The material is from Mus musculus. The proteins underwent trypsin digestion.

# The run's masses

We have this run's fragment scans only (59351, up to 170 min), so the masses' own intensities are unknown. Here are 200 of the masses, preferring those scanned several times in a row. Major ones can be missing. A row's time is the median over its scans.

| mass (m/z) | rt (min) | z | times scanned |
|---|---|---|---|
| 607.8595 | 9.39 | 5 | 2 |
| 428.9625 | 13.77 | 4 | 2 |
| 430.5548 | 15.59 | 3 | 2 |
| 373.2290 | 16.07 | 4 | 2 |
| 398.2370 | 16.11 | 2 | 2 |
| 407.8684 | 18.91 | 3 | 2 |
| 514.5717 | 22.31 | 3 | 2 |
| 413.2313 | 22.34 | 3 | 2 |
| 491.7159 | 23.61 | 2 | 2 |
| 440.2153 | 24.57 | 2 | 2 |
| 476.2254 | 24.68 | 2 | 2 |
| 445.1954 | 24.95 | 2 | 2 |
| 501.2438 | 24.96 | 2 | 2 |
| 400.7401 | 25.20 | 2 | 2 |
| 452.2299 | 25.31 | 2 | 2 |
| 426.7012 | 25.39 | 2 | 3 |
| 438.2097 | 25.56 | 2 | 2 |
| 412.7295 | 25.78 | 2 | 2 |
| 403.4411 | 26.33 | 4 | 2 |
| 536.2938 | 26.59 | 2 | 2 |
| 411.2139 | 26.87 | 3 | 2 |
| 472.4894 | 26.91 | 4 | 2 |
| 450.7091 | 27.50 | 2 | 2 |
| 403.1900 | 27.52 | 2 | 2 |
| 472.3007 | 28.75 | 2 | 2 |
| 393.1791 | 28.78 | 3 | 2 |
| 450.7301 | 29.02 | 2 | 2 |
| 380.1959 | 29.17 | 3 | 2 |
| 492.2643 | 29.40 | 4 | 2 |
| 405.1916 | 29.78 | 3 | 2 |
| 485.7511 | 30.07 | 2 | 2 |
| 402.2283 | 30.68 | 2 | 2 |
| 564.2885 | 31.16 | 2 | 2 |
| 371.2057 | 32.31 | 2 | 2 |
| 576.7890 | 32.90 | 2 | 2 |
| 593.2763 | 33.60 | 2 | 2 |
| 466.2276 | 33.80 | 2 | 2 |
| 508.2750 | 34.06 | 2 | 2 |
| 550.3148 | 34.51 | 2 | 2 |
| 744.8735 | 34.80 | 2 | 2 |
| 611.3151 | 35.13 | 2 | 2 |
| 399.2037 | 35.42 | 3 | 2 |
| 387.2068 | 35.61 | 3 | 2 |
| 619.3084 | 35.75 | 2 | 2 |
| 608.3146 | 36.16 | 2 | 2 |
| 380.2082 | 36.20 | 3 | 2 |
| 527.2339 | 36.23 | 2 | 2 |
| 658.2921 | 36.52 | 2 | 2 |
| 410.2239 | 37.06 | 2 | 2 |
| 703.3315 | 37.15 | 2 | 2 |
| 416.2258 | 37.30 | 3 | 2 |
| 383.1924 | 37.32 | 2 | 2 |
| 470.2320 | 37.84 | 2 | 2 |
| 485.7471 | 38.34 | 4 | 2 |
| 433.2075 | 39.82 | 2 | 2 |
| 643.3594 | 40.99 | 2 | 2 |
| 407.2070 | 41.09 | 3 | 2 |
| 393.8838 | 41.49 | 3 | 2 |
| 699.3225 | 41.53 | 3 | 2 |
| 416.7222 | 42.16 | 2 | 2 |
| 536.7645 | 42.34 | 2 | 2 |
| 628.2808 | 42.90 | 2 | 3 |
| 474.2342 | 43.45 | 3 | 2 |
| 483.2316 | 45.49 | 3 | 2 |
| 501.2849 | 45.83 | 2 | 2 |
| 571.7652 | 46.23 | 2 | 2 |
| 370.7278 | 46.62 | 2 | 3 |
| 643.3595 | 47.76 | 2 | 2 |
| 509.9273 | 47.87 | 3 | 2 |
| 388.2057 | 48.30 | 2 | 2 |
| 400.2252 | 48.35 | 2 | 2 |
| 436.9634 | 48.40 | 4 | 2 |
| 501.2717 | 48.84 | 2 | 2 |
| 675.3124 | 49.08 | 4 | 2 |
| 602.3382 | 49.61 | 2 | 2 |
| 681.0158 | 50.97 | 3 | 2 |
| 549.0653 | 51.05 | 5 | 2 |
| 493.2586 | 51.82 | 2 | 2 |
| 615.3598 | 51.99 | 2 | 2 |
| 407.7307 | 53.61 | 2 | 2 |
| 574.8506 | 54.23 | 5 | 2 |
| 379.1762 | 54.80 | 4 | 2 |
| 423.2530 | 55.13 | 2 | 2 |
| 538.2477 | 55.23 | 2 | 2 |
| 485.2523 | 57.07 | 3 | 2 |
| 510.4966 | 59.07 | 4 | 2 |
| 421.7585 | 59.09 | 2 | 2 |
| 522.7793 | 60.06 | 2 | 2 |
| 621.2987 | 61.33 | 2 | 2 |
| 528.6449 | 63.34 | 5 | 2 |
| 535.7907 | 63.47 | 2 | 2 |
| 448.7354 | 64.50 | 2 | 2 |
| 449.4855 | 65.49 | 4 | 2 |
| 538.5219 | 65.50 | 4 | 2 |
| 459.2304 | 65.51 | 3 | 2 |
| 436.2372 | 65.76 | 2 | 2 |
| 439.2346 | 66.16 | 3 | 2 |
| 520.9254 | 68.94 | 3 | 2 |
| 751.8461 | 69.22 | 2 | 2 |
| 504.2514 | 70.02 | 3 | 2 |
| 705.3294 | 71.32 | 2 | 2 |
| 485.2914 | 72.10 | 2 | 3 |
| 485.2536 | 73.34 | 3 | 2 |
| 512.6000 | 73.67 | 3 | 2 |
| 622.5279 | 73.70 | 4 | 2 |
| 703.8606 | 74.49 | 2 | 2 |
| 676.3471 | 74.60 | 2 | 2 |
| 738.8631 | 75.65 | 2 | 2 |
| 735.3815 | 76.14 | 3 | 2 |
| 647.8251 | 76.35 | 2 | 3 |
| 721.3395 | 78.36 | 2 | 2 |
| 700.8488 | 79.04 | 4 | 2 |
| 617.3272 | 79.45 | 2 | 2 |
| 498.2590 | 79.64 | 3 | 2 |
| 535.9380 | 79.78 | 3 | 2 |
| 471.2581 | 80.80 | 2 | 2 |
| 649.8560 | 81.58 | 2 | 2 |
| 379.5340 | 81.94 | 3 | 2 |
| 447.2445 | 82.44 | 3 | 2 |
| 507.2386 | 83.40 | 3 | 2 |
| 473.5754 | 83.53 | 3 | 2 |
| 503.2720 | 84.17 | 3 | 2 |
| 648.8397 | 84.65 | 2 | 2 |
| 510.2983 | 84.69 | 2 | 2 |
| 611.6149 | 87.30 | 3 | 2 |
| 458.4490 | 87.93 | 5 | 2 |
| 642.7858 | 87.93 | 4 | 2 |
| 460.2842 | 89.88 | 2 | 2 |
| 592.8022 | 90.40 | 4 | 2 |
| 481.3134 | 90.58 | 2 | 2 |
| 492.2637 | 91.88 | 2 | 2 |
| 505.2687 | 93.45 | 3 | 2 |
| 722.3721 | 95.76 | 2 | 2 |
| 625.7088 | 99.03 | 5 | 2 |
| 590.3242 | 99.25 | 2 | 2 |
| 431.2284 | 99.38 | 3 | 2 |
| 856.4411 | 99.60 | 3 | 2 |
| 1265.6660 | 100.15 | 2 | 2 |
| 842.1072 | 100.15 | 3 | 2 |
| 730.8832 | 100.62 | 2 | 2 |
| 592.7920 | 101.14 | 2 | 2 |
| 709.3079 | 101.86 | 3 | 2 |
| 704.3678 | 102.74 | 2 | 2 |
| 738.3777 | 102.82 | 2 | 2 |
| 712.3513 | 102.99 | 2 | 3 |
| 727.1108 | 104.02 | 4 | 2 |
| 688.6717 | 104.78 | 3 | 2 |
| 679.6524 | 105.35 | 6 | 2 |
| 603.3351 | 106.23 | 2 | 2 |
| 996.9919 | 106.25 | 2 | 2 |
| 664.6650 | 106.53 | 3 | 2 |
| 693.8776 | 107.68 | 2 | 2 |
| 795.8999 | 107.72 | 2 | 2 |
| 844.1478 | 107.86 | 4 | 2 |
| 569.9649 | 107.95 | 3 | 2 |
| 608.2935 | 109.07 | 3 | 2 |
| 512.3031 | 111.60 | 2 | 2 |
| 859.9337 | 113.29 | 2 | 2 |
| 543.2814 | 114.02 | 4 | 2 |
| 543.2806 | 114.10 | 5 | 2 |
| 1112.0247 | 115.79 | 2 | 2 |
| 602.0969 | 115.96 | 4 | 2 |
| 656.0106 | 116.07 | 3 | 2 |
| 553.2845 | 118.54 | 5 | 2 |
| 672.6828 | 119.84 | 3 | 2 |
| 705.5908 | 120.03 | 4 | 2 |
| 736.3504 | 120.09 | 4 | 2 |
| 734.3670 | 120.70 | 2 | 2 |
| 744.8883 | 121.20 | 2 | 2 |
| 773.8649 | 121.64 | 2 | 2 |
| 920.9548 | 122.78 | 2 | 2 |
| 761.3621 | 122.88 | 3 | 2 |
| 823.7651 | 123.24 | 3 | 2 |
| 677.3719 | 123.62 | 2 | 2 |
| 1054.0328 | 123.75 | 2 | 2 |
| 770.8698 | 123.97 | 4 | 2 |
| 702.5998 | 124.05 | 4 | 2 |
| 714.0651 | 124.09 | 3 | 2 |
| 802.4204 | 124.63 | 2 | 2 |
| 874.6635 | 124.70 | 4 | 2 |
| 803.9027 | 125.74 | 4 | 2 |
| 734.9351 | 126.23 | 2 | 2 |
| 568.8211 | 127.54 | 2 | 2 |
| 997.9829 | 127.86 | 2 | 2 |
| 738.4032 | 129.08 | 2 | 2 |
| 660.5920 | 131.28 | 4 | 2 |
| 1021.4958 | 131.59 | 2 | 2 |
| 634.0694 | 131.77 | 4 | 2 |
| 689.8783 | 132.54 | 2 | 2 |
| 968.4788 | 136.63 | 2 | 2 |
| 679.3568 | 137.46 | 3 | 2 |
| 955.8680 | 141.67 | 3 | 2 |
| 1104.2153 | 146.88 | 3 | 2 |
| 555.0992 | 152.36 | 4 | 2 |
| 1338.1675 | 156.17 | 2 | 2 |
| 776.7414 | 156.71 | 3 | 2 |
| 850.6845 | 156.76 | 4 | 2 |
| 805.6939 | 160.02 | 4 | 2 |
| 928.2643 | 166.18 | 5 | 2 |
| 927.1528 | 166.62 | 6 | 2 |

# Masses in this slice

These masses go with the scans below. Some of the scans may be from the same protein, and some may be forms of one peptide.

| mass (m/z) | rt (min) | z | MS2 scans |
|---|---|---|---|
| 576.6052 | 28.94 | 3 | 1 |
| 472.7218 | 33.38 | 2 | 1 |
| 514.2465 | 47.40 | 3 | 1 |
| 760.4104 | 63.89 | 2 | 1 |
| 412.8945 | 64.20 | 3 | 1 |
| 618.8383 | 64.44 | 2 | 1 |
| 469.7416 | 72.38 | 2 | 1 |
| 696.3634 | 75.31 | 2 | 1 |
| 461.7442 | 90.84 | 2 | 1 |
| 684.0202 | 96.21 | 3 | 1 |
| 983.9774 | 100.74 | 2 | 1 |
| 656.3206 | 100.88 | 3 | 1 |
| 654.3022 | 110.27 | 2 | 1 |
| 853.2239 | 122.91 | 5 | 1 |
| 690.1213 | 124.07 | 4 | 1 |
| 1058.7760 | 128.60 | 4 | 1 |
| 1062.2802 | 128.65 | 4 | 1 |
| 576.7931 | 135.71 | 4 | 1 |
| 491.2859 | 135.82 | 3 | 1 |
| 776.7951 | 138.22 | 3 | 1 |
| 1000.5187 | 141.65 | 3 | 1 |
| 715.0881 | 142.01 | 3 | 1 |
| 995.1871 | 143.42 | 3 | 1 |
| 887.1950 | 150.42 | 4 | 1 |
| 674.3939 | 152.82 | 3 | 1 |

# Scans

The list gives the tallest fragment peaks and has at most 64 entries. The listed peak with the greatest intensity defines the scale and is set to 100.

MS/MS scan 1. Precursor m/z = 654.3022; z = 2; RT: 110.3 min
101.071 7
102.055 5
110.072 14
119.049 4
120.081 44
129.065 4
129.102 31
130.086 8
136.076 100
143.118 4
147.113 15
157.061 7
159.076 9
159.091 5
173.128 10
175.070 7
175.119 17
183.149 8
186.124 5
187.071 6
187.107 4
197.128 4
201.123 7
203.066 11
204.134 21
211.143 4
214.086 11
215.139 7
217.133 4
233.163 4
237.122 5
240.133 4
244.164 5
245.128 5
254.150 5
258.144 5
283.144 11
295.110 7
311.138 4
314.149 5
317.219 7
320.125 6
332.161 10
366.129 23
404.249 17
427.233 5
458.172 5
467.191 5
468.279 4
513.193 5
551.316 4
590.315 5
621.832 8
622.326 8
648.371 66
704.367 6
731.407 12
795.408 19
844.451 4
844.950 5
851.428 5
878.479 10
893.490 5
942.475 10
Peak annotations:
imm F 120.081
y1-H2O 129.102
y1-NH3 130.086
imm Y 136.076
y1 147.113
internal SI-CO 173.128
a2 175.070
y2-H2O 186.124
y2-NH3 187.107
internal SI 201.123
b2 203.066
y2 204.134
internal PF-CO 217.133
internal SIG-H2O 240.133
internal PF 245.128
internal SIG 258.144
internal YF-CO 283.144
internal FM(+15.99) 295.110
internal YF 311.138
internal PFS-H2O 314.149
y3 317.219
internal PFS 332.161
b3 366.129
y4 404.249
internal YFM(+15.99) 458.172
b4 513.193
y5 551.316
y6 648.371
y7-CH4SO 731.407
y7 795.408
y8-CH4SO 878.479
y8 942.475
Candidate peptides:
* SDYFM(+15.99)PFSIGK (99%)

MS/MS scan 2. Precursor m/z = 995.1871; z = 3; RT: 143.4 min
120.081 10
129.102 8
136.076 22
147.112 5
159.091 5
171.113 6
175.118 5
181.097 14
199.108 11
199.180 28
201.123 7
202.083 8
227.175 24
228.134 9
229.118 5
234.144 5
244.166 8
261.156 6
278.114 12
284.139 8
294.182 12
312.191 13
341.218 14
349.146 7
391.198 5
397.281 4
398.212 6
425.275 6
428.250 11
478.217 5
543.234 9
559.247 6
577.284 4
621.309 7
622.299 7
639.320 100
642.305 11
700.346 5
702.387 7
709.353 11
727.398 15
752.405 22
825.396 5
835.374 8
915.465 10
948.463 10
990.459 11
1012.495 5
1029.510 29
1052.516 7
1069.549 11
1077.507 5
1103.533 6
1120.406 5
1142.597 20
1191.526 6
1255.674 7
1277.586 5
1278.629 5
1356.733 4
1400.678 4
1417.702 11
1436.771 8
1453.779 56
Peak annotations:
y1-H2O 129.102
imm Y 136.076
y1 147.112
imm W 159.091
internal PT-CO 171.113
internal PT-H2O 181.097
internal PT 199.108
a2 199.180
internal NS 202.083
b2 227.175
internal LN 228.134
y2 261.156
internal YN 278.114
internal PW 284.139
internal LPT-H2O 294.182
internal LPT 312.191
b3 341.218
internal QVY 391.198
y3 398.212
internal LPTL 425.275
b4 428.250
internal PWMQ 543.234
y6-H2O 621.309
y6-NH3 622.299
y6 639.320
internal PWMQV 642.305
y13^2 727.398
y7 752.405
b7-NH3 825.396
y8 915.465
y9-NH3 1012.495
y9 1029.510
b9-NH3 1052.516
b9 1069.549
y10 1142.597
y11 1255.674
y12 1356.733
b12-NH3 1400.678
b12 1417.702
y13-NH3 1436.771
y13 1453.779
Candidate peptides:
* ILNSPWMQVYNALPTLINYLPGSHNK (99%)

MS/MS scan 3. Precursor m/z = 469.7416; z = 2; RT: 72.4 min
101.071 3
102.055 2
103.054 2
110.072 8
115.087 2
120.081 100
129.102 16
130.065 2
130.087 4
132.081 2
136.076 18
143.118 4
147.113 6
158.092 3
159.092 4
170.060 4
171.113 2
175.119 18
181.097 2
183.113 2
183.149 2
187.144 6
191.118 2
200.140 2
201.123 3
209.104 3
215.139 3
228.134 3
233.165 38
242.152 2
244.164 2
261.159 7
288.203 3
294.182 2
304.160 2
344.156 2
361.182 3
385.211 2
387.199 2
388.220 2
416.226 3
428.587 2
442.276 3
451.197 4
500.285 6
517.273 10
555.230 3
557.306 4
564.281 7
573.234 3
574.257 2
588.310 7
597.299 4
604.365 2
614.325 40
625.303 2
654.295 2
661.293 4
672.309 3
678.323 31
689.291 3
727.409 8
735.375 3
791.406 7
Peak annotations:
imm E 102.055
imm F 120.081
y1-NH3 158.092
y1 175.119
internal LN-CO 200.140
internal LN 228.134
a2 233.165
b2 261.159
y2 304.160
y6-H2O^2 387.199
y3 451.197
y4-CH4SO 500.285
y4 564.281
y5-CH4SO 614.325
y5-NH3 661.293
y5 678.323
y6-CH4SO 727.409
y6 791.406
Candidate peptides:
* FLNLM(+15.99)ER (99%)

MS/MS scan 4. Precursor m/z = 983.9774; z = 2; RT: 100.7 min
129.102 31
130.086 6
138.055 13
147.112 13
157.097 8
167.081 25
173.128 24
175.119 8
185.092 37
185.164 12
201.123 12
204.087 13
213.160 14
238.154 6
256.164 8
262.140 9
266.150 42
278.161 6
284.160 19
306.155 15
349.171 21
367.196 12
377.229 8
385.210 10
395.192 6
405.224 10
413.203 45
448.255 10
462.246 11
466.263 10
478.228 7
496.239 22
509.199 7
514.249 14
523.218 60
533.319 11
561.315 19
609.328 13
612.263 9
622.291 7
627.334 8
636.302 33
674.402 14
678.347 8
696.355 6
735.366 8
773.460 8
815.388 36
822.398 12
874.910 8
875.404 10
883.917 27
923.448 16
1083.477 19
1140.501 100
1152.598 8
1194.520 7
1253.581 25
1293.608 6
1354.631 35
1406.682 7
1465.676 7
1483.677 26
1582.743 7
Peak annotations:
y1-H2O 129.102
y1-NH3 130.086
y1 147.112
internal PS-CO 157.097
internal PS-H2O 167.081
a2 173.128
internal PS 185.092
internal VI-CO 185.164
b2 201.123
internal VI 213.160
y2 262.140
internal PSV-H2O 266.150
internal PSV 284.160
y3 349.171
b4-H2O 367.196
b4 385.210
internal PSVE 413.203
b5-H2O 466.263
internal PSVET 514.249
y4 523.218
internal PSVETL 627.334
y5 636.302
b7-H2O 696.355
y6 735.366
y7 822.398
y16-H2O^2 874.910
y16-NH3^2 875.404
y16^2 883.917
y8 923.448
y9 1083.477
y10 1140.501
y11 1253.581
y12 1354.631
y13-H2O 1465.676
y13 1483.677
y14 1582.743
Candidate peptides:
* SLPSVETLGC(+57.02)TSVIC(+71.04)SDK (90%)

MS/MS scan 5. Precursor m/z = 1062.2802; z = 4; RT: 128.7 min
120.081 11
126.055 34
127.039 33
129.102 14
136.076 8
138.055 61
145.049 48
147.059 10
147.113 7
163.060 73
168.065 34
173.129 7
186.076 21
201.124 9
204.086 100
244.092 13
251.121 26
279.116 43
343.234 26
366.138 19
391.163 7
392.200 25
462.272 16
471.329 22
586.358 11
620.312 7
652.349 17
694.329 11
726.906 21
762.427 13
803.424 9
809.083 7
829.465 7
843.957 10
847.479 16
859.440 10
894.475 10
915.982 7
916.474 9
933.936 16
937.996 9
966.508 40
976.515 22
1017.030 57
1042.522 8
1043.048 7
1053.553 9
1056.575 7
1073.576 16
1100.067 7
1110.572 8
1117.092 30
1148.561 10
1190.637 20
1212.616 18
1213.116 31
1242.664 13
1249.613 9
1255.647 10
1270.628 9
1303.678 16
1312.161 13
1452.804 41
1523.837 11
Peak annotations: none
Candidate peptides: not identified

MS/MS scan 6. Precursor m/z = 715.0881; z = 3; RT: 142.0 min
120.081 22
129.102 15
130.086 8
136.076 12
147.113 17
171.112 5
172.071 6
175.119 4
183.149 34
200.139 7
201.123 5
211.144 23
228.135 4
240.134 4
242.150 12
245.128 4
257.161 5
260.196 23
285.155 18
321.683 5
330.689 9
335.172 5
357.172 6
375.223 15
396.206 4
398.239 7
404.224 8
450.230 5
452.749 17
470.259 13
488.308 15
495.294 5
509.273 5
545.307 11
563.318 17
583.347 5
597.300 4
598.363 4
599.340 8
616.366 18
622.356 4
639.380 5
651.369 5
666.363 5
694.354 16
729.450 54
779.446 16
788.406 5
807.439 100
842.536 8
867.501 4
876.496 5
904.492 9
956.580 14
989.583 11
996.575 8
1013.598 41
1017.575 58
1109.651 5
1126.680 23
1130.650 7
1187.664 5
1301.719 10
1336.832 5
Peak annotations:
imm F 120.081
y1-H2O 129.102
y1-NH3 130.086
y1 147.113
internal IG 171.112
internal GN 172.071
a2 183.149
internal NI-CO 200.139
b2 211.144
internal NI 228.135
internal LQ 242.150
internal PF 245.128
y2 260.196
internal IGN 285.155
y3 375.223
internal IIGN 398.239
internal LQID 470.259
y4 488.308
internal PIIGN 495.294
b6-H2O 545.307
b6 563.318
internal PGPTPF 597.300
y5-NH3 599.340
y5 616.366
y6 729.450
a8 779.446
b8 807.439
y7 842.536
a9 876.496
b9 904.492
y8 956.580
a10 989.583
y9-NH3 996.575
y9 1013.598
b10 1017.575
y10-NH3 1109.651
y10 1126.680
b11 1130.650
b13 1301.719
Candidate peptides:
* LPPGPTPFPIIGNILQIDIK (95%)

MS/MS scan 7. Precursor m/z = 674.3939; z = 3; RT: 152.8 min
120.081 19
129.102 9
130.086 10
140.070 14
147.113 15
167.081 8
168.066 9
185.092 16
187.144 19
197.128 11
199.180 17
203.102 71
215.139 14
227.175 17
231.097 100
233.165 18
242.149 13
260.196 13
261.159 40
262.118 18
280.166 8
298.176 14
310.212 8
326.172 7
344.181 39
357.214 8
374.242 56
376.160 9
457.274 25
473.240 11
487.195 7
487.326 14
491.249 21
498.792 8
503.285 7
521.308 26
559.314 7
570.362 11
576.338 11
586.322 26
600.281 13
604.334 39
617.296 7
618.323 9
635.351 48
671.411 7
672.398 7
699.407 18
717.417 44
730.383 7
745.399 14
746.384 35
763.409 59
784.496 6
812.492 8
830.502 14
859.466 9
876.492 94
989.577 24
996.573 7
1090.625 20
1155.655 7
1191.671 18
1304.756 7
Peak annotations:
imm F 120.081
y1-H2O 129.102
y1-NH3 130.086
y1 147.113
internal LT-CO 187.144
internal LT-H2O 197.128
internal LI-CO 199.180
a2 203.102
internal LT 215.139
internal LI 227.175
b2 231.097
internal LQ 242.149
y2 260.196
y4^2 261.159
internal NF 262.118
b3-H2O 326.172
b3 344.181
y3-NH3 357.214
y3 374.242
internal NFN 376.160
b4-H2O 473.240
internal LFLI 487.326
b4 491.249
internal ELFL 503.285
y4 521.308
a5 576.338
b5-H2O 586.322
b5 604.334
y5-NH3 618.323
y5 635.351
b6-H2O 699.407
b6 717.417
y6-NH3 746.384
y6 763.409
b7-H2O 812.492
b7 830.502
y7-NH3 859.466
y7 876.492
y8 989.577
y9 1090.625
y10 1191.671
y11 1304.756
Candidate peptides:
* TELFLILTTILQNFNLK (99%)

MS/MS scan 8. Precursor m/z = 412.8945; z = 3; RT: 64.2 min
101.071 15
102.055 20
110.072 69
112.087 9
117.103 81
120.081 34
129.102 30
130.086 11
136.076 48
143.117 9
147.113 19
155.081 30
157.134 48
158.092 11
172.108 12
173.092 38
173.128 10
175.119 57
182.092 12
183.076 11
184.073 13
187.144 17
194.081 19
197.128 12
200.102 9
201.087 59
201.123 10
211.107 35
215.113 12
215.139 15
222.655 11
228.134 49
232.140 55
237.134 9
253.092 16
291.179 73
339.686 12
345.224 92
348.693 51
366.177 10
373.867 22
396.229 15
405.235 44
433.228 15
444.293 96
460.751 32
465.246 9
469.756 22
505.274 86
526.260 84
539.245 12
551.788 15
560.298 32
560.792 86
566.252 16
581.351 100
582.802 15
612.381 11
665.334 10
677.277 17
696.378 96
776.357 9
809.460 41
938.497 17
Peak annotations:
imm Q 101.071
imm E 102.055
imm H 110.072
imm R-NH3 112.087
y1-NH3 158.092
internal QA-CO 172.108
internal AE-CO 173.092
y1 175.119
internal AE-H2O 183.076
internal QA 200.102
internal AE 201.087
b2-NH3 211.107
y2-NH3 215.113
b2 228.134
y2 232.140
internal HV 237.134
internal DH 253.092
y5^2 291.179
y6-H2O^2 339.686
y3 345.224
y6^2 348.693
internal IDH 366.177
y7-H2O^2 396.229
y7^2 405.235
y4 444.293
y8-H2O^2 460.751
internal IDHV 465.246
y8^2 469.756
y9^2 505.274
y10-H2O^2 560.298
y10-NH3^2 560.792
y5 581.351
y6 696.378
b7-NH3 776.357
y7 809.460
y8 938.497
Candidate peptides:
* VQAEIDHVIGR (99%)

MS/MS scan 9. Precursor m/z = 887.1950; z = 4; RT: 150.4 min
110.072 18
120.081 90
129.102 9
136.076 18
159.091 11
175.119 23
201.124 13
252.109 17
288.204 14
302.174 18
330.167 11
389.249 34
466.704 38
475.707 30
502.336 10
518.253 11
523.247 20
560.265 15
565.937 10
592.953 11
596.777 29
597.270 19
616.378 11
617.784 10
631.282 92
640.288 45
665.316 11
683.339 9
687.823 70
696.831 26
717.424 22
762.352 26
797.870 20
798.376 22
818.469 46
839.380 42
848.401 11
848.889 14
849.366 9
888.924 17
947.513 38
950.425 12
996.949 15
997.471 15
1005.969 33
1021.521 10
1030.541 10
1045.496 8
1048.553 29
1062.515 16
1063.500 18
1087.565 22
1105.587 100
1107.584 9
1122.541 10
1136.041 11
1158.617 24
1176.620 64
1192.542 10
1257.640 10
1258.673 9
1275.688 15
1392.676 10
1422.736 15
Peak annotations:
imm H 110.072
imm F 120.081
y1 175.119
internal SL 201.124
b2 252.109
y2 288.204
internal TVT 302.174
internal IES 330.167
y3 389.249
b8-H2O^2 466.704
b8^2 475.707
y4 502.336
b9-H2O^2 523.247
b15^3 565.937
b10^2 596.777
y5 616.378
b11-H2O^2 631.282
b11^2 640.288
b12-H2O^2 687.823
b12^2 696.831
y6 717.424
b13^2 762.352
b14^2 797.870
b14^2 13C 798.376
y7 818.469
b15-H2O^2 839.380
b15^2 848.401
b7 849.366
b16-H2O^2 888.924
y8 947.513
b8 950.425
b18-H2O^2 996.949
b18^2 1005.969
y9-H2O 1030.541
b9-H2O 1045.496
y9 1048.553
b19^2 1062.515
b9 1063.500
y10-H2O 1087.565
y10 1105.587
b20^2 1136.041
y11-H2O 1158.617
y11 1176.620
b10 1192.542
y12-NH3 1258.673
y12 1275.688
b12 1392.676
y13 1422.736
Candidate peptides:
* HNPHSEFTIESLMATVTDIFVAGTETTNITLR (99%)

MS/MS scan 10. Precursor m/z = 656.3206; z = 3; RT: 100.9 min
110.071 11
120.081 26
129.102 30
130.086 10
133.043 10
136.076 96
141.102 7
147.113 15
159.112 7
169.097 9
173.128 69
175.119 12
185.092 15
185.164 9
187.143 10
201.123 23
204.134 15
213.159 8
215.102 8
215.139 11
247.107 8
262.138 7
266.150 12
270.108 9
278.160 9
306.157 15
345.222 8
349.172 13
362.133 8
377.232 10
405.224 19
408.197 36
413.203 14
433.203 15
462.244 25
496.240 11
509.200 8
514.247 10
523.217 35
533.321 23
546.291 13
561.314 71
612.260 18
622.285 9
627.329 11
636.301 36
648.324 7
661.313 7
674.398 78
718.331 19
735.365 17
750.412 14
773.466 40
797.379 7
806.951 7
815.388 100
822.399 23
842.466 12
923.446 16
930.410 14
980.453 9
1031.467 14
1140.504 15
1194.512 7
Same neutral mass as scan 4, in a different charge state and at about the same time. Recurring here: that scan's y2, y3, y4, y5, y6, y7, y8 and y10.
Peak annotations:
y1-H2O 129.102
y1-NH3 130.086
imm C(cam) 133.043
y1 147.113
a2 173.128
b2 201.123
y2 262.138
y3 349.172
internal PSVE 413.203
internal PSVET 514.247
y4 523.217
y5 636.301
y6 735.365
y7 822.399
y8 923.446
y10 1140.504
Candidate peptides:
* SLPSVETLGC(+57.02)TSVIC(+71.04)SDK (85%)
* another sequence or form (15%)

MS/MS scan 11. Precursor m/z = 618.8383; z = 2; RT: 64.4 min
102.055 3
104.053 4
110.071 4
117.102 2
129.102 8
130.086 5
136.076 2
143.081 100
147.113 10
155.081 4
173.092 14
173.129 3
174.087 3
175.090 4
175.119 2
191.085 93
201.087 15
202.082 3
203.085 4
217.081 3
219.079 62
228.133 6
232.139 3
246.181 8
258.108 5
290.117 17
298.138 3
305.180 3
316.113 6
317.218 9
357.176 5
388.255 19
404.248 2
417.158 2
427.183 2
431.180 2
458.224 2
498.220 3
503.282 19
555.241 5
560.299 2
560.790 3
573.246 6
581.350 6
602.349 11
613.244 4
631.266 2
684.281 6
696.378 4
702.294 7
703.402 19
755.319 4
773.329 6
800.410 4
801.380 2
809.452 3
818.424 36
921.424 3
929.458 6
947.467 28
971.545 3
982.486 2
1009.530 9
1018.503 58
The same neutral mass as scan 8, in a different charge state and at about the same time. Recurring here: scan 8's b2, y1, y2, y5, y6 and y7.
Peak annotations:
imm E 102.055
imm H 110.071
y1 175.119
b2 228.133
y2 232.139
y10-H2O^2 560.299
y10-NH3^2 560.790
y5 581.350
y6 696.378
y7 809.452
y9 1009.530
Candidate peptides:
* VQAEIDHVIGR (90%)
Apparently also in the isolation window: SMAEDTVDAAVK (2+, m/z 618.79): y1 147.113, b2 219.079, y2 246.181, b3 290.117, y3 317.218, y4 388.255, y5 503.282, y6 602.349, y8 818.424, y9 947.467, y10 1018.503

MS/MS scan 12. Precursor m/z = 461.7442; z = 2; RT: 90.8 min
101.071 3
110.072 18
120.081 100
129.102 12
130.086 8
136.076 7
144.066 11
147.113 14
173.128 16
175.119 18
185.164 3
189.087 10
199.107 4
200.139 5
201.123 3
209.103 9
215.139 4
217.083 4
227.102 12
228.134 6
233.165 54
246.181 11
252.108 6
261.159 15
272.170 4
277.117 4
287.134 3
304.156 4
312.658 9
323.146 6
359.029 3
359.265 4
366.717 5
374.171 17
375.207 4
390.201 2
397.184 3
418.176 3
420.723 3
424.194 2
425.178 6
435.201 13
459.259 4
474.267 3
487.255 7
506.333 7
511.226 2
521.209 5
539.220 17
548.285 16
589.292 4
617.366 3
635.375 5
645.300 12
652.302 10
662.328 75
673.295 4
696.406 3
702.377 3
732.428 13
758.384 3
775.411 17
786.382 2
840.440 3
Relative to scan 3, the neutral mass is about 15.99 Da lighter. Recurring here: that scan's b2 and y1. Moved by the same mass: scan 3's y3 to 435.201, y4 to 548.285, y5 to 662.328, y6 to 775.411.
Peak annotations:
imm F 120.081
y1 175.119
internal LN-CO 200.139
internal LN 228.134
a2 233.165
b2 261.159
y2-NH3 287.134
internal LME 374.171
y3-NH3 418.176
y3 435.201
y4 548.285
y5-NH3 645.300
y5 662.328
y6-NH3 758.384
y6 775.411
Candidate peptides:
* FLNLMER (99%)
Apparently also in the isolation window: DTAHNLPEFIVK (3+, m/z 461.91): y1 147.113, b2 217.083, y2 246.181, y3 359.265, b4 425.178, y4 506.333, b5 539.220, y5 635.375, b6 652.302, y6 732.428

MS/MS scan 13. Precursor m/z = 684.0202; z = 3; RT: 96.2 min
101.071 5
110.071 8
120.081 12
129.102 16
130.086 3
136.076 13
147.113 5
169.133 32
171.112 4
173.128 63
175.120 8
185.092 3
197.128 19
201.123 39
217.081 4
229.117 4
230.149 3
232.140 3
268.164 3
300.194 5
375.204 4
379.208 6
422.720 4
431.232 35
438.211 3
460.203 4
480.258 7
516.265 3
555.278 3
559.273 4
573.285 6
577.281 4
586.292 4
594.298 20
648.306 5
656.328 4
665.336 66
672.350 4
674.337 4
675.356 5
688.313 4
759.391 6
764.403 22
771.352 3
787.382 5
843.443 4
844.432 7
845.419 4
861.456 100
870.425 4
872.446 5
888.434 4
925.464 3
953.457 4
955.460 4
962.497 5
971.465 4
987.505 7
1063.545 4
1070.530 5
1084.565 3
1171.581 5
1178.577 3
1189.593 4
Peak annotations:
imm F 120.081
internal PV-CO 169.133
internal VA 171.112
a2 173.128
y1 175.120
internal PV 197.128
b2 201.123
internal DT 217.081
internal DI 229.117
internal TK 230.149
y2 232.140
internal PVA 268.164
b3 300.194
y3 379.208
y8-NH3^2 422.720
y8^2 431.232
internal DTKD 460.203
y4 480.258
b5 516.265
b11-H2O^2 586.292
y5 594.298
y6-NH3 648.306
y6 665.336
b7 759.391
y7 764.403
y8-H2O 843.443
y8-NH3 844.432
y8 861.456
y17^2 925.464
y9 962.497
b9 987.505
y10 1063.545
b10-H2O 1070.530
b11-H2O 1171.581
y11 1178.577
b11 1189.593
Candidate peptides:
* SLVDTKDIDTTPVANTFGR (99%)

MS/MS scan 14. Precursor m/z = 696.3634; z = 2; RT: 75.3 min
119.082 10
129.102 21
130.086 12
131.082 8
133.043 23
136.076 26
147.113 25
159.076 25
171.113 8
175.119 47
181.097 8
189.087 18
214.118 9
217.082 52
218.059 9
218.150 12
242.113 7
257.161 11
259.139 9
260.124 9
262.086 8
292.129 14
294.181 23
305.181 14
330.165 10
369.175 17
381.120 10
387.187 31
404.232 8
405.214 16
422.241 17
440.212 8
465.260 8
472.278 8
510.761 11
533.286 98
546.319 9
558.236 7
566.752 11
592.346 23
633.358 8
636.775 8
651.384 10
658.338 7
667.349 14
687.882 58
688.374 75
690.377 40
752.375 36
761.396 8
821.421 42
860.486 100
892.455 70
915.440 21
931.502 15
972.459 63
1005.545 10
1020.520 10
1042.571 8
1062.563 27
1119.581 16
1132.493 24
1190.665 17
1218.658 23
Peak annotations:
y1-H2O 129.102
y1-NH3 130.086
y1 147.113
a2 189.087
b2 217.082
y2 218.150
b3 330.165
b4-H2O 369.175
b4 387.187
y5-NH3 472.278
y6 546.319
y7 633.358
y8 690.377
y9 821.421
y10 892.455
y11 1005.545
y12 1062.563
Candidate peptides:
* SEIGIAMGSGTAVAK (99%)
Apparently also in the isolation window: TGTC(+57.02)GYC(+57.02)GLQFK (2+, m/z 696.31): b2 159.076, b3 260.124, y2 294.181, y3 422.241, y5 592.346, y6 752.375, y7 915.440, y8 972.459, y9 1132.493

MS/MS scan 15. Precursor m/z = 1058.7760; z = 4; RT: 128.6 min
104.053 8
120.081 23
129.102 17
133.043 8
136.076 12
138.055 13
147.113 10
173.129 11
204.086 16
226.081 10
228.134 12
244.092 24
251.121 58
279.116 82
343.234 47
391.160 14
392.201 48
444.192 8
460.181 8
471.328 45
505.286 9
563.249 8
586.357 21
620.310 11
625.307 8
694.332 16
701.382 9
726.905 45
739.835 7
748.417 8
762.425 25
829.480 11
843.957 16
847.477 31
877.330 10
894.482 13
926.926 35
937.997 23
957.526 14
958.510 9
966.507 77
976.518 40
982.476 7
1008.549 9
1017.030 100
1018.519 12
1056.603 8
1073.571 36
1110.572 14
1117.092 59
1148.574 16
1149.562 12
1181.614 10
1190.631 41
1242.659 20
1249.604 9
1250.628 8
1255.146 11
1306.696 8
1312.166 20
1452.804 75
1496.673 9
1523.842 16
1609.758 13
Peak annotations:
imm M 104.053
imm F 120.081
y1-H2O 129.102
imm C(cam) 133.043
imm Y 136.076
y1 147.113
internal NE-H2O 226.081
internal LN 228.134
internal NE 244.092
a2 251.121
b2 279.116
y3 343.234
internal NEF 391.160
b3 392.201
y4 471.328
b4 505.286
y5 586.357
b5 620.310
b11^2 625.307
y6 701.382
y13^2 726.905
b13-H2O^2 739.835
y14^2 762.425
y7 829.480
y15^2 843.957
b7 847.477
y16^2 894.482
b16^2 926.926
y17^2 937.997
b8-H2O 958.510
y18^2 966.507
b8 976.518
y19^2 1017.030
y9 1056.603
y20^2 1073.571
y21^2 1117.092
b10 1148.574
y22-H2O^2 1181.614
y22^2 1190.631
y11 1242.659
b11 1249.604
y23^2 1255.146
y24^2 1312.166
y13 1452.804
b13 1496.673
y14 1523.842
b14 1609.758
Candidate peptides:
* MFILDKVEGDTC(+57.02)SLNEFSITGSTYAPIGEVQKDDKPVK (99%)

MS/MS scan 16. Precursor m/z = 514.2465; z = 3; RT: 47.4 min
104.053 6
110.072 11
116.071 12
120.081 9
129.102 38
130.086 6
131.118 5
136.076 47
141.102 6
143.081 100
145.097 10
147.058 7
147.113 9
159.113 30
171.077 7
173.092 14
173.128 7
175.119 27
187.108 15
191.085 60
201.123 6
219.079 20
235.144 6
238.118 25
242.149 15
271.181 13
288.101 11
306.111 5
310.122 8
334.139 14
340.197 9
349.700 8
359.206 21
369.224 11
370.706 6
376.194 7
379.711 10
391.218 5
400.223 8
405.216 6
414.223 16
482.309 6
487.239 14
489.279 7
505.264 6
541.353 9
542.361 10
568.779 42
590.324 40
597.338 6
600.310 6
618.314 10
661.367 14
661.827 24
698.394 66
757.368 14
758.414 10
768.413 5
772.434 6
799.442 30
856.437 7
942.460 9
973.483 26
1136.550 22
Peak annotations:
imm M 104.053
imm Y 136.076
internal SV-CO 159.113
y1 175.119
internal SV 187.108
a2 191.085
b2 219.079
y4-H2O^2 235.144
b3-H2O 288.101
b3 306.111
internal PNK 340.197
y6^2 349.700
y3 359.206
y7-H2O^2 391.218
y7^2 400.223
y9^2 568.779
y10^2 618.314
y11^2 661.827
y6 698.394
y7 799.442
y8 973.483
y9 1136.550
Candidate peptides:
* SMSVYC(+71.04)TPNKPSR (90%)

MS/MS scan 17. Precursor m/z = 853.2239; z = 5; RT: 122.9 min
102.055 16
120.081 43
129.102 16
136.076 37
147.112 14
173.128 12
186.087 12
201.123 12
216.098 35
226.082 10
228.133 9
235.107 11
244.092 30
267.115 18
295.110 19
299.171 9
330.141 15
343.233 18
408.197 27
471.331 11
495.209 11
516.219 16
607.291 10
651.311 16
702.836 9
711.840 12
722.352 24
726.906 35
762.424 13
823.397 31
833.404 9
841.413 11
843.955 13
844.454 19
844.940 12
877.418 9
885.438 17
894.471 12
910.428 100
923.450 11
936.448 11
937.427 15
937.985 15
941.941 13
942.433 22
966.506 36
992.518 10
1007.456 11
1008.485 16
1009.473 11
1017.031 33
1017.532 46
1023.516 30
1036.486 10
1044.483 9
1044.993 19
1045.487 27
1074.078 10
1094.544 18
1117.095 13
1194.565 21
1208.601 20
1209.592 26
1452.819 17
Peak annotations:
imm E 102.055
imm F 120.081
y1-H2O 129.102
imm Y 136.076
y1 147.112
a2 267.115
b2 295.110
y3 343.233
b3 408.197
y4 471.331
y13^2 726.906
y14^2 762.424
y15^2 843.955
y15^2 13C 844.454
b15^2 877.418
y16^2 894.471
y17^2 937.985
b16^2 941.941
y18^2 966.506
b8 992.518
y19^2 1017.031
y19^2 13C 1017.532
y21^2 1117.095
b21^2 1194.565
y33^3 1209.592
y13 1452.819
Candidate peptides:
* M(+15.99)FILDKVEGDTC(+71.04)SLNEFSITGSTYAPIGEVQKDDKPVK (35%)
* another sequence or form (65%)

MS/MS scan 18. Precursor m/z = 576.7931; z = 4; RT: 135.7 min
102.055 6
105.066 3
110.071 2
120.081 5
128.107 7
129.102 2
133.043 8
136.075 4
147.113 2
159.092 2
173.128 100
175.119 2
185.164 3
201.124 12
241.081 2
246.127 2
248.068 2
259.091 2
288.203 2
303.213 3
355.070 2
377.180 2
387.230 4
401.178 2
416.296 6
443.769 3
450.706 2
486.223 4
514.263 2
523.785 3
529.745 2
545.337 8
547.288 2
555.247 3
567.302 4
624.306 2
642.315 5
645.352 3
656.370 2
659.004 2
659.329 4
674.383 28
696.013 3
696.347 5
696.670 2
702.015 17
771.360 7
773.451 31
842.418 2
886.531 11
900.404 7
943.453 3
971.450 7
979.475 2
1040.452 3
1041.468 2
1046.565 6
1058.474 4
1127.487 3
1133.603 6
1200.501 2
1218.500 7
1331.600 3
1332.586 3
Peak annotations:
imm E 102.055
y1-H2O 129.102
imm C(cam) 133.043
y1 147.113
a2 173.128
b2 201.124
internal EE-H2O 241.081
internal SC(+57.02) 248.068
internal EE 259.091
y2 303.213
y6^2 387.230
internal EDR 401.178
y3 416.296
y7^2 443.769
internal IEDR 514.263
y8^2 523.785
y4 545.337
y9^2 567.302
y5-H2O 656.370
y16^3 659.004
y5 674.383
y17^3 702.015
y6 773.451
y7 886.531
y16-NH3^2 979.475
y8 1046.565
y9 1133.603
Candidate peptides:
* SIEDRIQEEASC(+57.02)LVEELRK (99%)

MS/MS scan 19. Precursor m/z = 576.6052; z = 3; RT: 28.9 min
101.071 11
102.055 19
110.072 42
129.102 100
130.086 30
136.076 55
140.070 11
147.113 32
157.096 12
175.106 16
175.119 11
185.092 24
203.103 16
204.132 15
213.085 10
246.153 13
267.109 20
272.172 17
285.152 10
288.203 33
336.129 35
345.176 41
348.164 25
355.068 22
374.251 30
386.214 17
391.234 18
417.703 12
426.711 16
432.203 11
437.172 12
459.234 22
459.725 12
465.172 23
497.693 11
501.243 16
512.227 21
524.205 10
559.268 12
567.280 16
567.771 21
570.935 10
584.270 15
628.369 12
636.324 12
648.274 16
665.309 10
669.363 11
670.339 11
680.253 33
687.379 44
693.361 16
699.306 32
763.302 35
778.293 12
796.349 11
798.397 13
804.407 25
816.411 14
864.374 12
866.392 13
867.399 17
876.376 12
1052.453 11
Peak annotations:
imm Q 101.071
imm E 102.055
imm H 110.072
y1 175.119
y2 272.172
y3 386.214
b7-H2O^2 417.703
b7^2 426.711
y4 501.243
prec-NH3^3 570.935
y5 648.274
y6-CH4SO 699.306
y6 763.302
y7 876.376
Candidate peptides:
* VKEHQETLDM(+15.99)DNPR (99%)

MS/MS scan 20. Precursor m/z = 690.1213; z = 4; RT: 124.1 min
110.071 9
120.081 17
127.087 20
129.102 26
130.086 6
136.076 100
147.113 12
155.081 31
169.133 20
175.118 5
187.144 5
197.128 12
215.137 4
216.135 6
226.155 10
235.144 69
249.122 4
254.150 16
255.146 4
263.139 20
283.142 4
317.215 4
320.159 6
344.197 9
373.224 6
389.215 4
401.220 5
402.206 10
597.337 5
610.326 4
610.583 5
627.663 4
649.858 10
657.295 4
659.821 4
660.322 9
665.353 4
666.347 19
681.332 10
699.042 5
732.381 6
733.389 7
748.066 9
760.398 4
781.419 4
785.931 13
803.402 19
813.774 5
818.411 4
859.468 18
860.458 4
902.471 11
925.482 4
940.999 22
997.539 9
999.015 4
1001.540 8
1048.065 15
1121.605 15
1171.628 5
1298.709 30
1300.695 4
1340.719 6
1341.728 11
Peak annotations:
imm H 110.071
imm F 120.081
internal GP-CO 127.087
y1-H2O 129.102
y1-NH3 130.086
imm Y 136.076
y1 147.113
internal GP 155.081
internal PV-CO 169.133
internal TL-CO 187.144
internal PV 197.128
internal TL 215.137
internal SK 216.135
internal KP 226.155
a2 235.144
internal FT 249.122
internal GPV 254.150
b2 263.139
y3 317.215
b3 320.159
internal PVF 344.197
y11^3 401.220
y7^2 402.206
y17^3 627.663
y12^2 649.858
y24^4 665.353
y6 666.347
y19^3 699.042
y20^3 748.066
y15^2 785.931
y7 803.402
y16^2 859.468
y8 902.471
y17^2 940.999
y18^2 997.539
y9 1001.540
y19^2 1048.065
y20^2 1121.605
y12 1298.709
Candidate peptides:
* VYGPVFTLYFGSKPTVVVHGYEAVK (99%)

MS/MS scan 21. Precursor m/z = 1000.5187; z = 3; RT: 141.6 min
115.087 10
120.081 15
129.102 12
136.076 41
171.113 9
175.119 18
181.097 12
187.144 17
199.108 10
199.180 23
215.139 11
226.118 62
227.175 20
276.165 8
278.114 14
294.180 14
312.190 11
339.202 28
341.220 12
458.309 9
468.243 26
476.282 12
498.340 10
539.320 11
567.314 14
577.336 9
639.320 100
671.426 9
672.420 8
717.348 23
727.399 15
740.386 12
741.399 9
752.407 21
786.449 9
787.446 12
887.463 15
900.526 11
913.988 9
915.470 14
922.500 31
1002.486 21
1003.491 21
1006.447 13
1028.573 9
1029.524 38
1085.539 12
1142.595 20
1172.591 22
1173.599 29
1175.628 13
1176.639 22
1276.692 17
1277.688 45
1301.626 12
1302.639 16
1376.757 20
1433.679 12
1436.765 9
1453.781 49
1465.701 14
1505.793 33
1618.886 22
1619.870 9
Compared with scan 2, this peptide measures about 15.99 Da heavier. The peaks in common include scan 2's b3, y6, y7, y8, y9, y10, y13 and y13^2. Moved by the same mass: scan 2's b9 to 1085.539, b12 to 1433.679.
Peak annotations:
y1-H2O 129.102
imm Y 136.076
a2 199.180
b2 227.175
internal LPT-H2O 294.180
internal LPT 312.190
b3 341.220
internal PTLIN 539.320
y6 639.320
y13^2 727.399
y7 752.407
y8 915.470
y9 1029.524
b9 1085.539
y10 1142.595
b12 1433.679
y13-NH3 1436.765
y13 1453.781
y15-H2O 1619.870
Candidate peptides:
* ILNSPWM(+15.99)QVYNALPTLINYLPGSHNK (90%)
Apparently also in the isolation window: GVPQIEVTFEIDVNGILR (2+, m/z 1000.05): y1 175.119, y4 458.309, y7 786.449, y9 1028.573, y11 1276.692

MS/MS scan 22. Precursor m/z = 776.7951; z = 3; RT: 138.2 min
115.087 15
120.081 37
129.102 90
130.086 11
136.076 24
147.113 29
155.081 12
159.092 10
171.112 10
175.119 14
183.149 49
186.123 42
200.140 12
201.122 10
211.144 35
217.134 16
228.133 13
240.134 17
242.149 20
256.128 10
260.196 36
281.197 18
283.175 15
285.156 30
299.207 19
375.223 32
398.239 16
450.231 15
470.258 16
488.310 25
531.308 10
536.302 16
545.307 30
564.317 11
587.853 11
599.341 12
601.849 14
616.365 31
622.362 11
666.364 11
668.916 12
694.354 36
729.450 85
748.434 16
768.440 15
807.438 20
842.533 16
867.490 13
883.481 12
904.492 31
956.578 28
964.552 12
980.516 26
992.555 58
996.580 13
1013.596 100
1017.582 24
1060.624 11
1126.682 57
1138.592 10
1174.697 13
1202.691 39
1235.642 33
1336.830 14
Relative to scan 6, the neutral mass is about 185.12 Da heavier. The peaks in common include scan 6's y3, y4, y5, y6, y7, y8, y9 and y10. Shifted by that mass: that scan's b6 to 748.434 (b8 here), b8 to 992.555 (b10 here), b10 to 1202.691 (b12 here).
Peak annotations:
imm F 120.081
y1-H2O 129.102
y1-NH3 130.086
y1 147.113
internal PG 155.081
internal IG 171.112
internal LP-CO 183.149
b2 186.123
internal NI-CO 200.140
internal LP 211.144
internal NI 228.133
internal LQ 242.149
internal GPT 256.128
y2 260.196
b3-H2O 281.197
internal IGN 285.156
b3 299.207
y3 375.223
internal IIGN 398.239
internal PPGPT 450.231
internal LQID 470.258
y4 488.310
b11-H2O^2 536.302
b11^2 545.307
y5-NH3 599.341
b12^2 601.849
y5 616.365
y12^2 668.916
y6 729.450
b8 748.434
y7 842.533
y8 956.578
b10 992.555
y9-NH3 996.580
y9 1013.596
y10 1126.682
a12 1174.697
b12 1202.691
Candidate peptides:
* GKLPPGPTPFPIIGNILQIDIK (99%)
Apparently also in the isolation window: GTVLLADNVIVPGTPDFLAYVR (3+, m/z 777.43): y1 175.119, y6 768.440, b9 883.481, y8 980.516, y10 1138.592, y11 1235.642

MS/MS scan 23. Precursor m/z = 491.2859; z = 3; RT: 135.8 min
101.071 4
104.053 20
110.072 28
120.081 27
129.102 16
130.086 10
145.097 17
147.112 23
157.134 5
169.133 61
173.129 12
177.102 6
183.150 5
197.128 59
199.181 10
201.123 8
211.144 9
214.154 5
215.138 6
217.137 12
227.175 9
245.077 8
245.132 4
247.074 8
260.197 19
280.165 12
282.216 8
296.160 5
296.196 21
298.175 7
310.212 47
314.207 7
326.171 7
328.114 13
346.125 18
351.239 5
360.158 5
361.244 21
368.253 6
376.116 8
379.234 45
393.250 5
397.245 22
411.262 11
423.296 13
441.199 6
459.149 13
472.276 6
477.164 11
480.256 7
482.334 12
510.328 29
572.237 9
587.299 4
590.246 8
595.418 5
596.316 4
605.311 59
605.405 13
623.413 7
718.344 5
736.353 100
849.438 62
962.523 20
Peak annotations:
imm M 104.053
y1-H2O 129.102
y1-NH3 130.086
y1 147.112
internal PV-CO 169.133
a2 173.129
internal LP-CO 183.150
internal PV 197.128
internal IL-CO 199.181
b2 201.123
internal LP 211.144
internal TL 215.138
internal LM-CO 217.137
internal IL 227.175
internal DE 245.077
internal LM 245.132
internal MD 247.074
y2 260.197
internal SLP-H2O 280.165
b3-H2O 296.196
internal SLP 298.175
internal LPV 310.212
b3 314.207
internal DET-H2O 328.114
internal DET 346.125
internal LMD 360.158
y3 361.244
internal MDE 376.116
b4-H2O 393.250
internal SLPV 397.245
b4 411.262
internal LPVI 423.296
y4-H2O 472.276
internal MDET 477.164
a5 482.334
b5 510.328
y5-H2O 587.299
a6 595.418
y5 605.311
b6-H2O 605.405
b6 623.413
y6-H2O 718.344
y6 736.353
y7 849.438
y8 962.523
Candidate peptides:
* ISLPVILMDETLK (99%)

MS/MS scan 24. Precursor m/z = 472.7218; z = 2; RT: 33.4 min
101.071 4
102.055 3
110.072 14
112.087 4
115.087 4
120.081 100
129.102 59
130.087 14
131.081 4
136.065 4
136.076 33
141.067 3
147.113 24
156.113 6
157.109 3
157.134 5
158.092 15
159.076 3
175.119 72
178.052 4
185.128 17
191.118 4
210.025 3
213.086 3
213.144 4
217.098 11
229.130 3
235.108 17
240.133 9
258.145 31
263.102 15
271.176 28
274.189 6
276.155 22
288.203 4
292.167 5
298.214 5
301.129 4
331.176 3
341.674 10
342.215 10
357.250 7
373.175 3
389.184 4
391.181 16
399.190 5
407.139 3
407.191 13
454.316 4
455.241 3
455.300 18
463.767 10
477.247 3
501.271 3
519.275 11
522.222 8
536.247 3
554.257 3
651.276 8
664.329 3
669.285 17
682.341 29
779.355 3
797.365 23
Peak annotations:
imm E 102.055
imm F 120.081
y1-H2O 129.102
y1-NH3 130.087
imm Y 136.076
y1 147.113
a2 235.108
y2-H2O 258.145
b2 263.102
y2 276.155
internal YK 292.167
y5^2 341.674
y3-H2O 373.175
y3 391.181
y6^2 399.190
internal DYK 407.191
y4-H2O 501.271
y4 519.275
b4-H2O 536.247
b4 554.257
b5-H2O 651.276
y5-H2O 664.329
b5 669.285
y5 682.341
y6-H2O 779.355
y6 797.365
Candidate peptides:
* FDYKDEK (99%)

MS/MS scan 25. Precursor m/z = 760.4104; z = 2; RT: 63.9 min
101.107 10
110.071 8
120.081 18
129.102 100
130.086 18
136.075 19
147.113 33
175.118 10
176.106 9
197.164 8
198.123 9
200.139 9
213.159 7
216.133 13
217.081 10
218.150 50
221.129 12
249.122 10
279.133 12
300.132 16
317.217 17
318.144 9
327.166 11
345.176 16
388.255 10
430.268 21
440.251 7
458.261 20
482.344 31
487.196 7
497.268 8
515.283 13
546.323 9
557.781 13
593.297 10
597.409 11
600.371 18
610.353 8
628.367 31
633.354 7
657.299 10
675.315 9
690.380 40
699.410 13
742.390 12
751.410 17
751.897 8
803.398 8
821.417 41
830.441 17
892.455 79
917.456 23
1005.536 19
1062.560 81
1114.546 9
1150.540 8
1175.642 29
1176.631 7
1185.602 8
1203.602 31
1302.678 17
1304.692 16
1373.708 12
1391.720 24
Against scan 14, the neutral mass is about 128.09 Da heavier. Recurring here: scan 14's y2, y6, y7, y8, y9, y10, y11 and y12. Shifted by that mass: scan 14's b2 to 345.176 (b3 here), b3 to 458.261 (b4 here), b4 to 515.283 (b5 here).
Peak annotations:
a1 101.107
y1-H2O 129.102
y1-NH3 130.086
y1 147.113
b2-H2O 198.123
y2-H2O 200.139
b2 216.133
internal SE 217.081
y2 218.150
y3 317.217
b3-H2O 327.166
b3 345.176
y4 388.255
a4 430.268
b4-H2O 440.251
b4 458.261
b5-H2O 497.268
b5 515.283
y6 546.323
b12-H2O^2 557.781
b13-H2O^2 593.297
a6 600.371
b6-H2O 610.353
b6 628.367
y7 633.354
y8 690.380
b7 699.410
prec-H2O^2 751.410
prec-NH3^2 751.897
y9-H2O 803.398
y9 821.417
b8 830.441
y10 892.455
y11 1005.536
y12 1062.560
b12-H2O 1114.546
y13 1175.642
b13-H2O 1185.602
b13 1203.602
b14 1302.678
y14 1304.692
b15 1373.708
y15 1391.720
Candidate peptides:
* KSEIGIAMGSGTAVAK (99%)

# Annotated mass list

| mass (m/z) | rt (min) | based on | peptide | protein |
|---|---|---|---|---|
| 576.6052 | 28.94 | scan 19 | VKEHQETLDM(+15.99)DNPR | Cyp2c55 |
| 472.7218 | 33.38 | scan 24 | FDYKDEK | Cyp2c55 |
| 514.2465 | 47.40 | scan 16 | SMSVYC(+71.04)TPNKPSR | Atp2a2 |
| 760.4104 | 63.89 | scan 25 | KSEIGIAMGSGTAVAK | Atp2a2 |
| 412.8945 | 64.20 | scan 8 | VQAEIDHVIGR | Cyp2c55 |
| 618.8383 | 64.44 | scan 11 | VQAEIDHVIGR | Cyp2c55 |
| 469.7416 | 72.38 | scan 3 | FLNLM(+15.99)ER | Cyp2c55 |
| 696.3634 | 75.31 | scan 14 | SEIGIAMGSGTAVAK | Atp2a2 |
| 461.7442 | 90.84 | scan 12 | FLNLMER | Cyp2c55 |
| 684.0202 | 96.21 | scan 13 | SLVDTKDIDTTPVANTFGR | Cyp2c55 |
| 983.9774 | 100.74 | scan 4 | SLPSVETLGC(+57.02)TSVIC(+71.04)SDK | Atp2a2 (or a close relative) |
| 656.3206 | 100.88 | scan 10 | SLPSVETLGC(+57.02)TSVIC(+71.04)SDK | Atp2a2 (or a close relative) |
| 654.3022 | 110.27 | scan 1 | SDYFM(+15.99)PFSIGK | Cyp2c55 |
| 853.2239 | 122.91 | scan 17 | M(+15.99)FILDKVEGDTC(+71.04)SLNEFSITGSTYAPIGEVQKDDKPVK (only a guess) | Atp2a2, if the peptide is right |
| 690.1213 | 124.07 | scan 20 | VYGPVFTLYFGSKPTVVVHGYEAVK | Cyp2c55 |
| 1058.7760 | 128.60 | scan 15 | MFILDKVEGDTC(+57.02)SLNEFSITGSTYAPIGEVQKDDKPVK | Atp2a2 |
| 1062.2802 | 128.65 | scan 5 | unlabelled | - |
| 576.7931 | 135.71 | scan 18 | SIEDRIQEEASC(+57.02)LVEELRK | Cyp2c55 |
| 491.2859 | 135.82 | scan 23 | ISLPVILMDETLK | Atp2a2 |
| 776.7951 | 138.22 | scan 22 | GKLPPGPTPFPIIGNILQIDIK | Cyp2c55 |
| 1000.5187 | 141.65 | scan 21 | ILNSPWM(+15.99)QVYNALPTLINYLPGSHNK | Cyp2c55 |
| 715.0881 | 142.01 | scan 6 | LPPGPTPFPIIGNILQIDIK | Cyp2c55 |
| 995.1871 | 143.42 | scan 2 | ILNSPWMQVYNALPTLINYLPGSHNK | Cyp2c55 |
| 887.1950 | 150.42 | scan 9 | HNPHSEFTIESLMATVTDIFVAGTETTNITLR | Cyp2c55 |
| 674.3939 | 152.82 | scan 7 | TELFLILTTILQNFNLK | Cyp2c55 |

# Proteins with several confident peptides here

- Scans 1, 2, 3, 6, 7, 8, 9, 11, 12, 13, 18, 19, 20, 21, 22 and 24: 13 peptides of Cytochrome P450 2C55 (Cyp2c55, Q9D816). These scans cover residues 27-48, 60-84, 140-158, 187-200, 207-232, 248-261, 276-307, 323-333, 422-432 and 443-478 of its 490 residues.
- Scans 4, 10, 14, 15, 16, 23 and 25: 6 peptides of Sarcoplasmic/endoplasmic reticulum calcium ATPase 2 (Atp2a2, O55143). These scans cover residues 335-352, 366-403, 493-505, 712-727 and 972-984 of its 1044 residues. 1 of the peptides could also come from a close relative. Scan 17 may belong here too.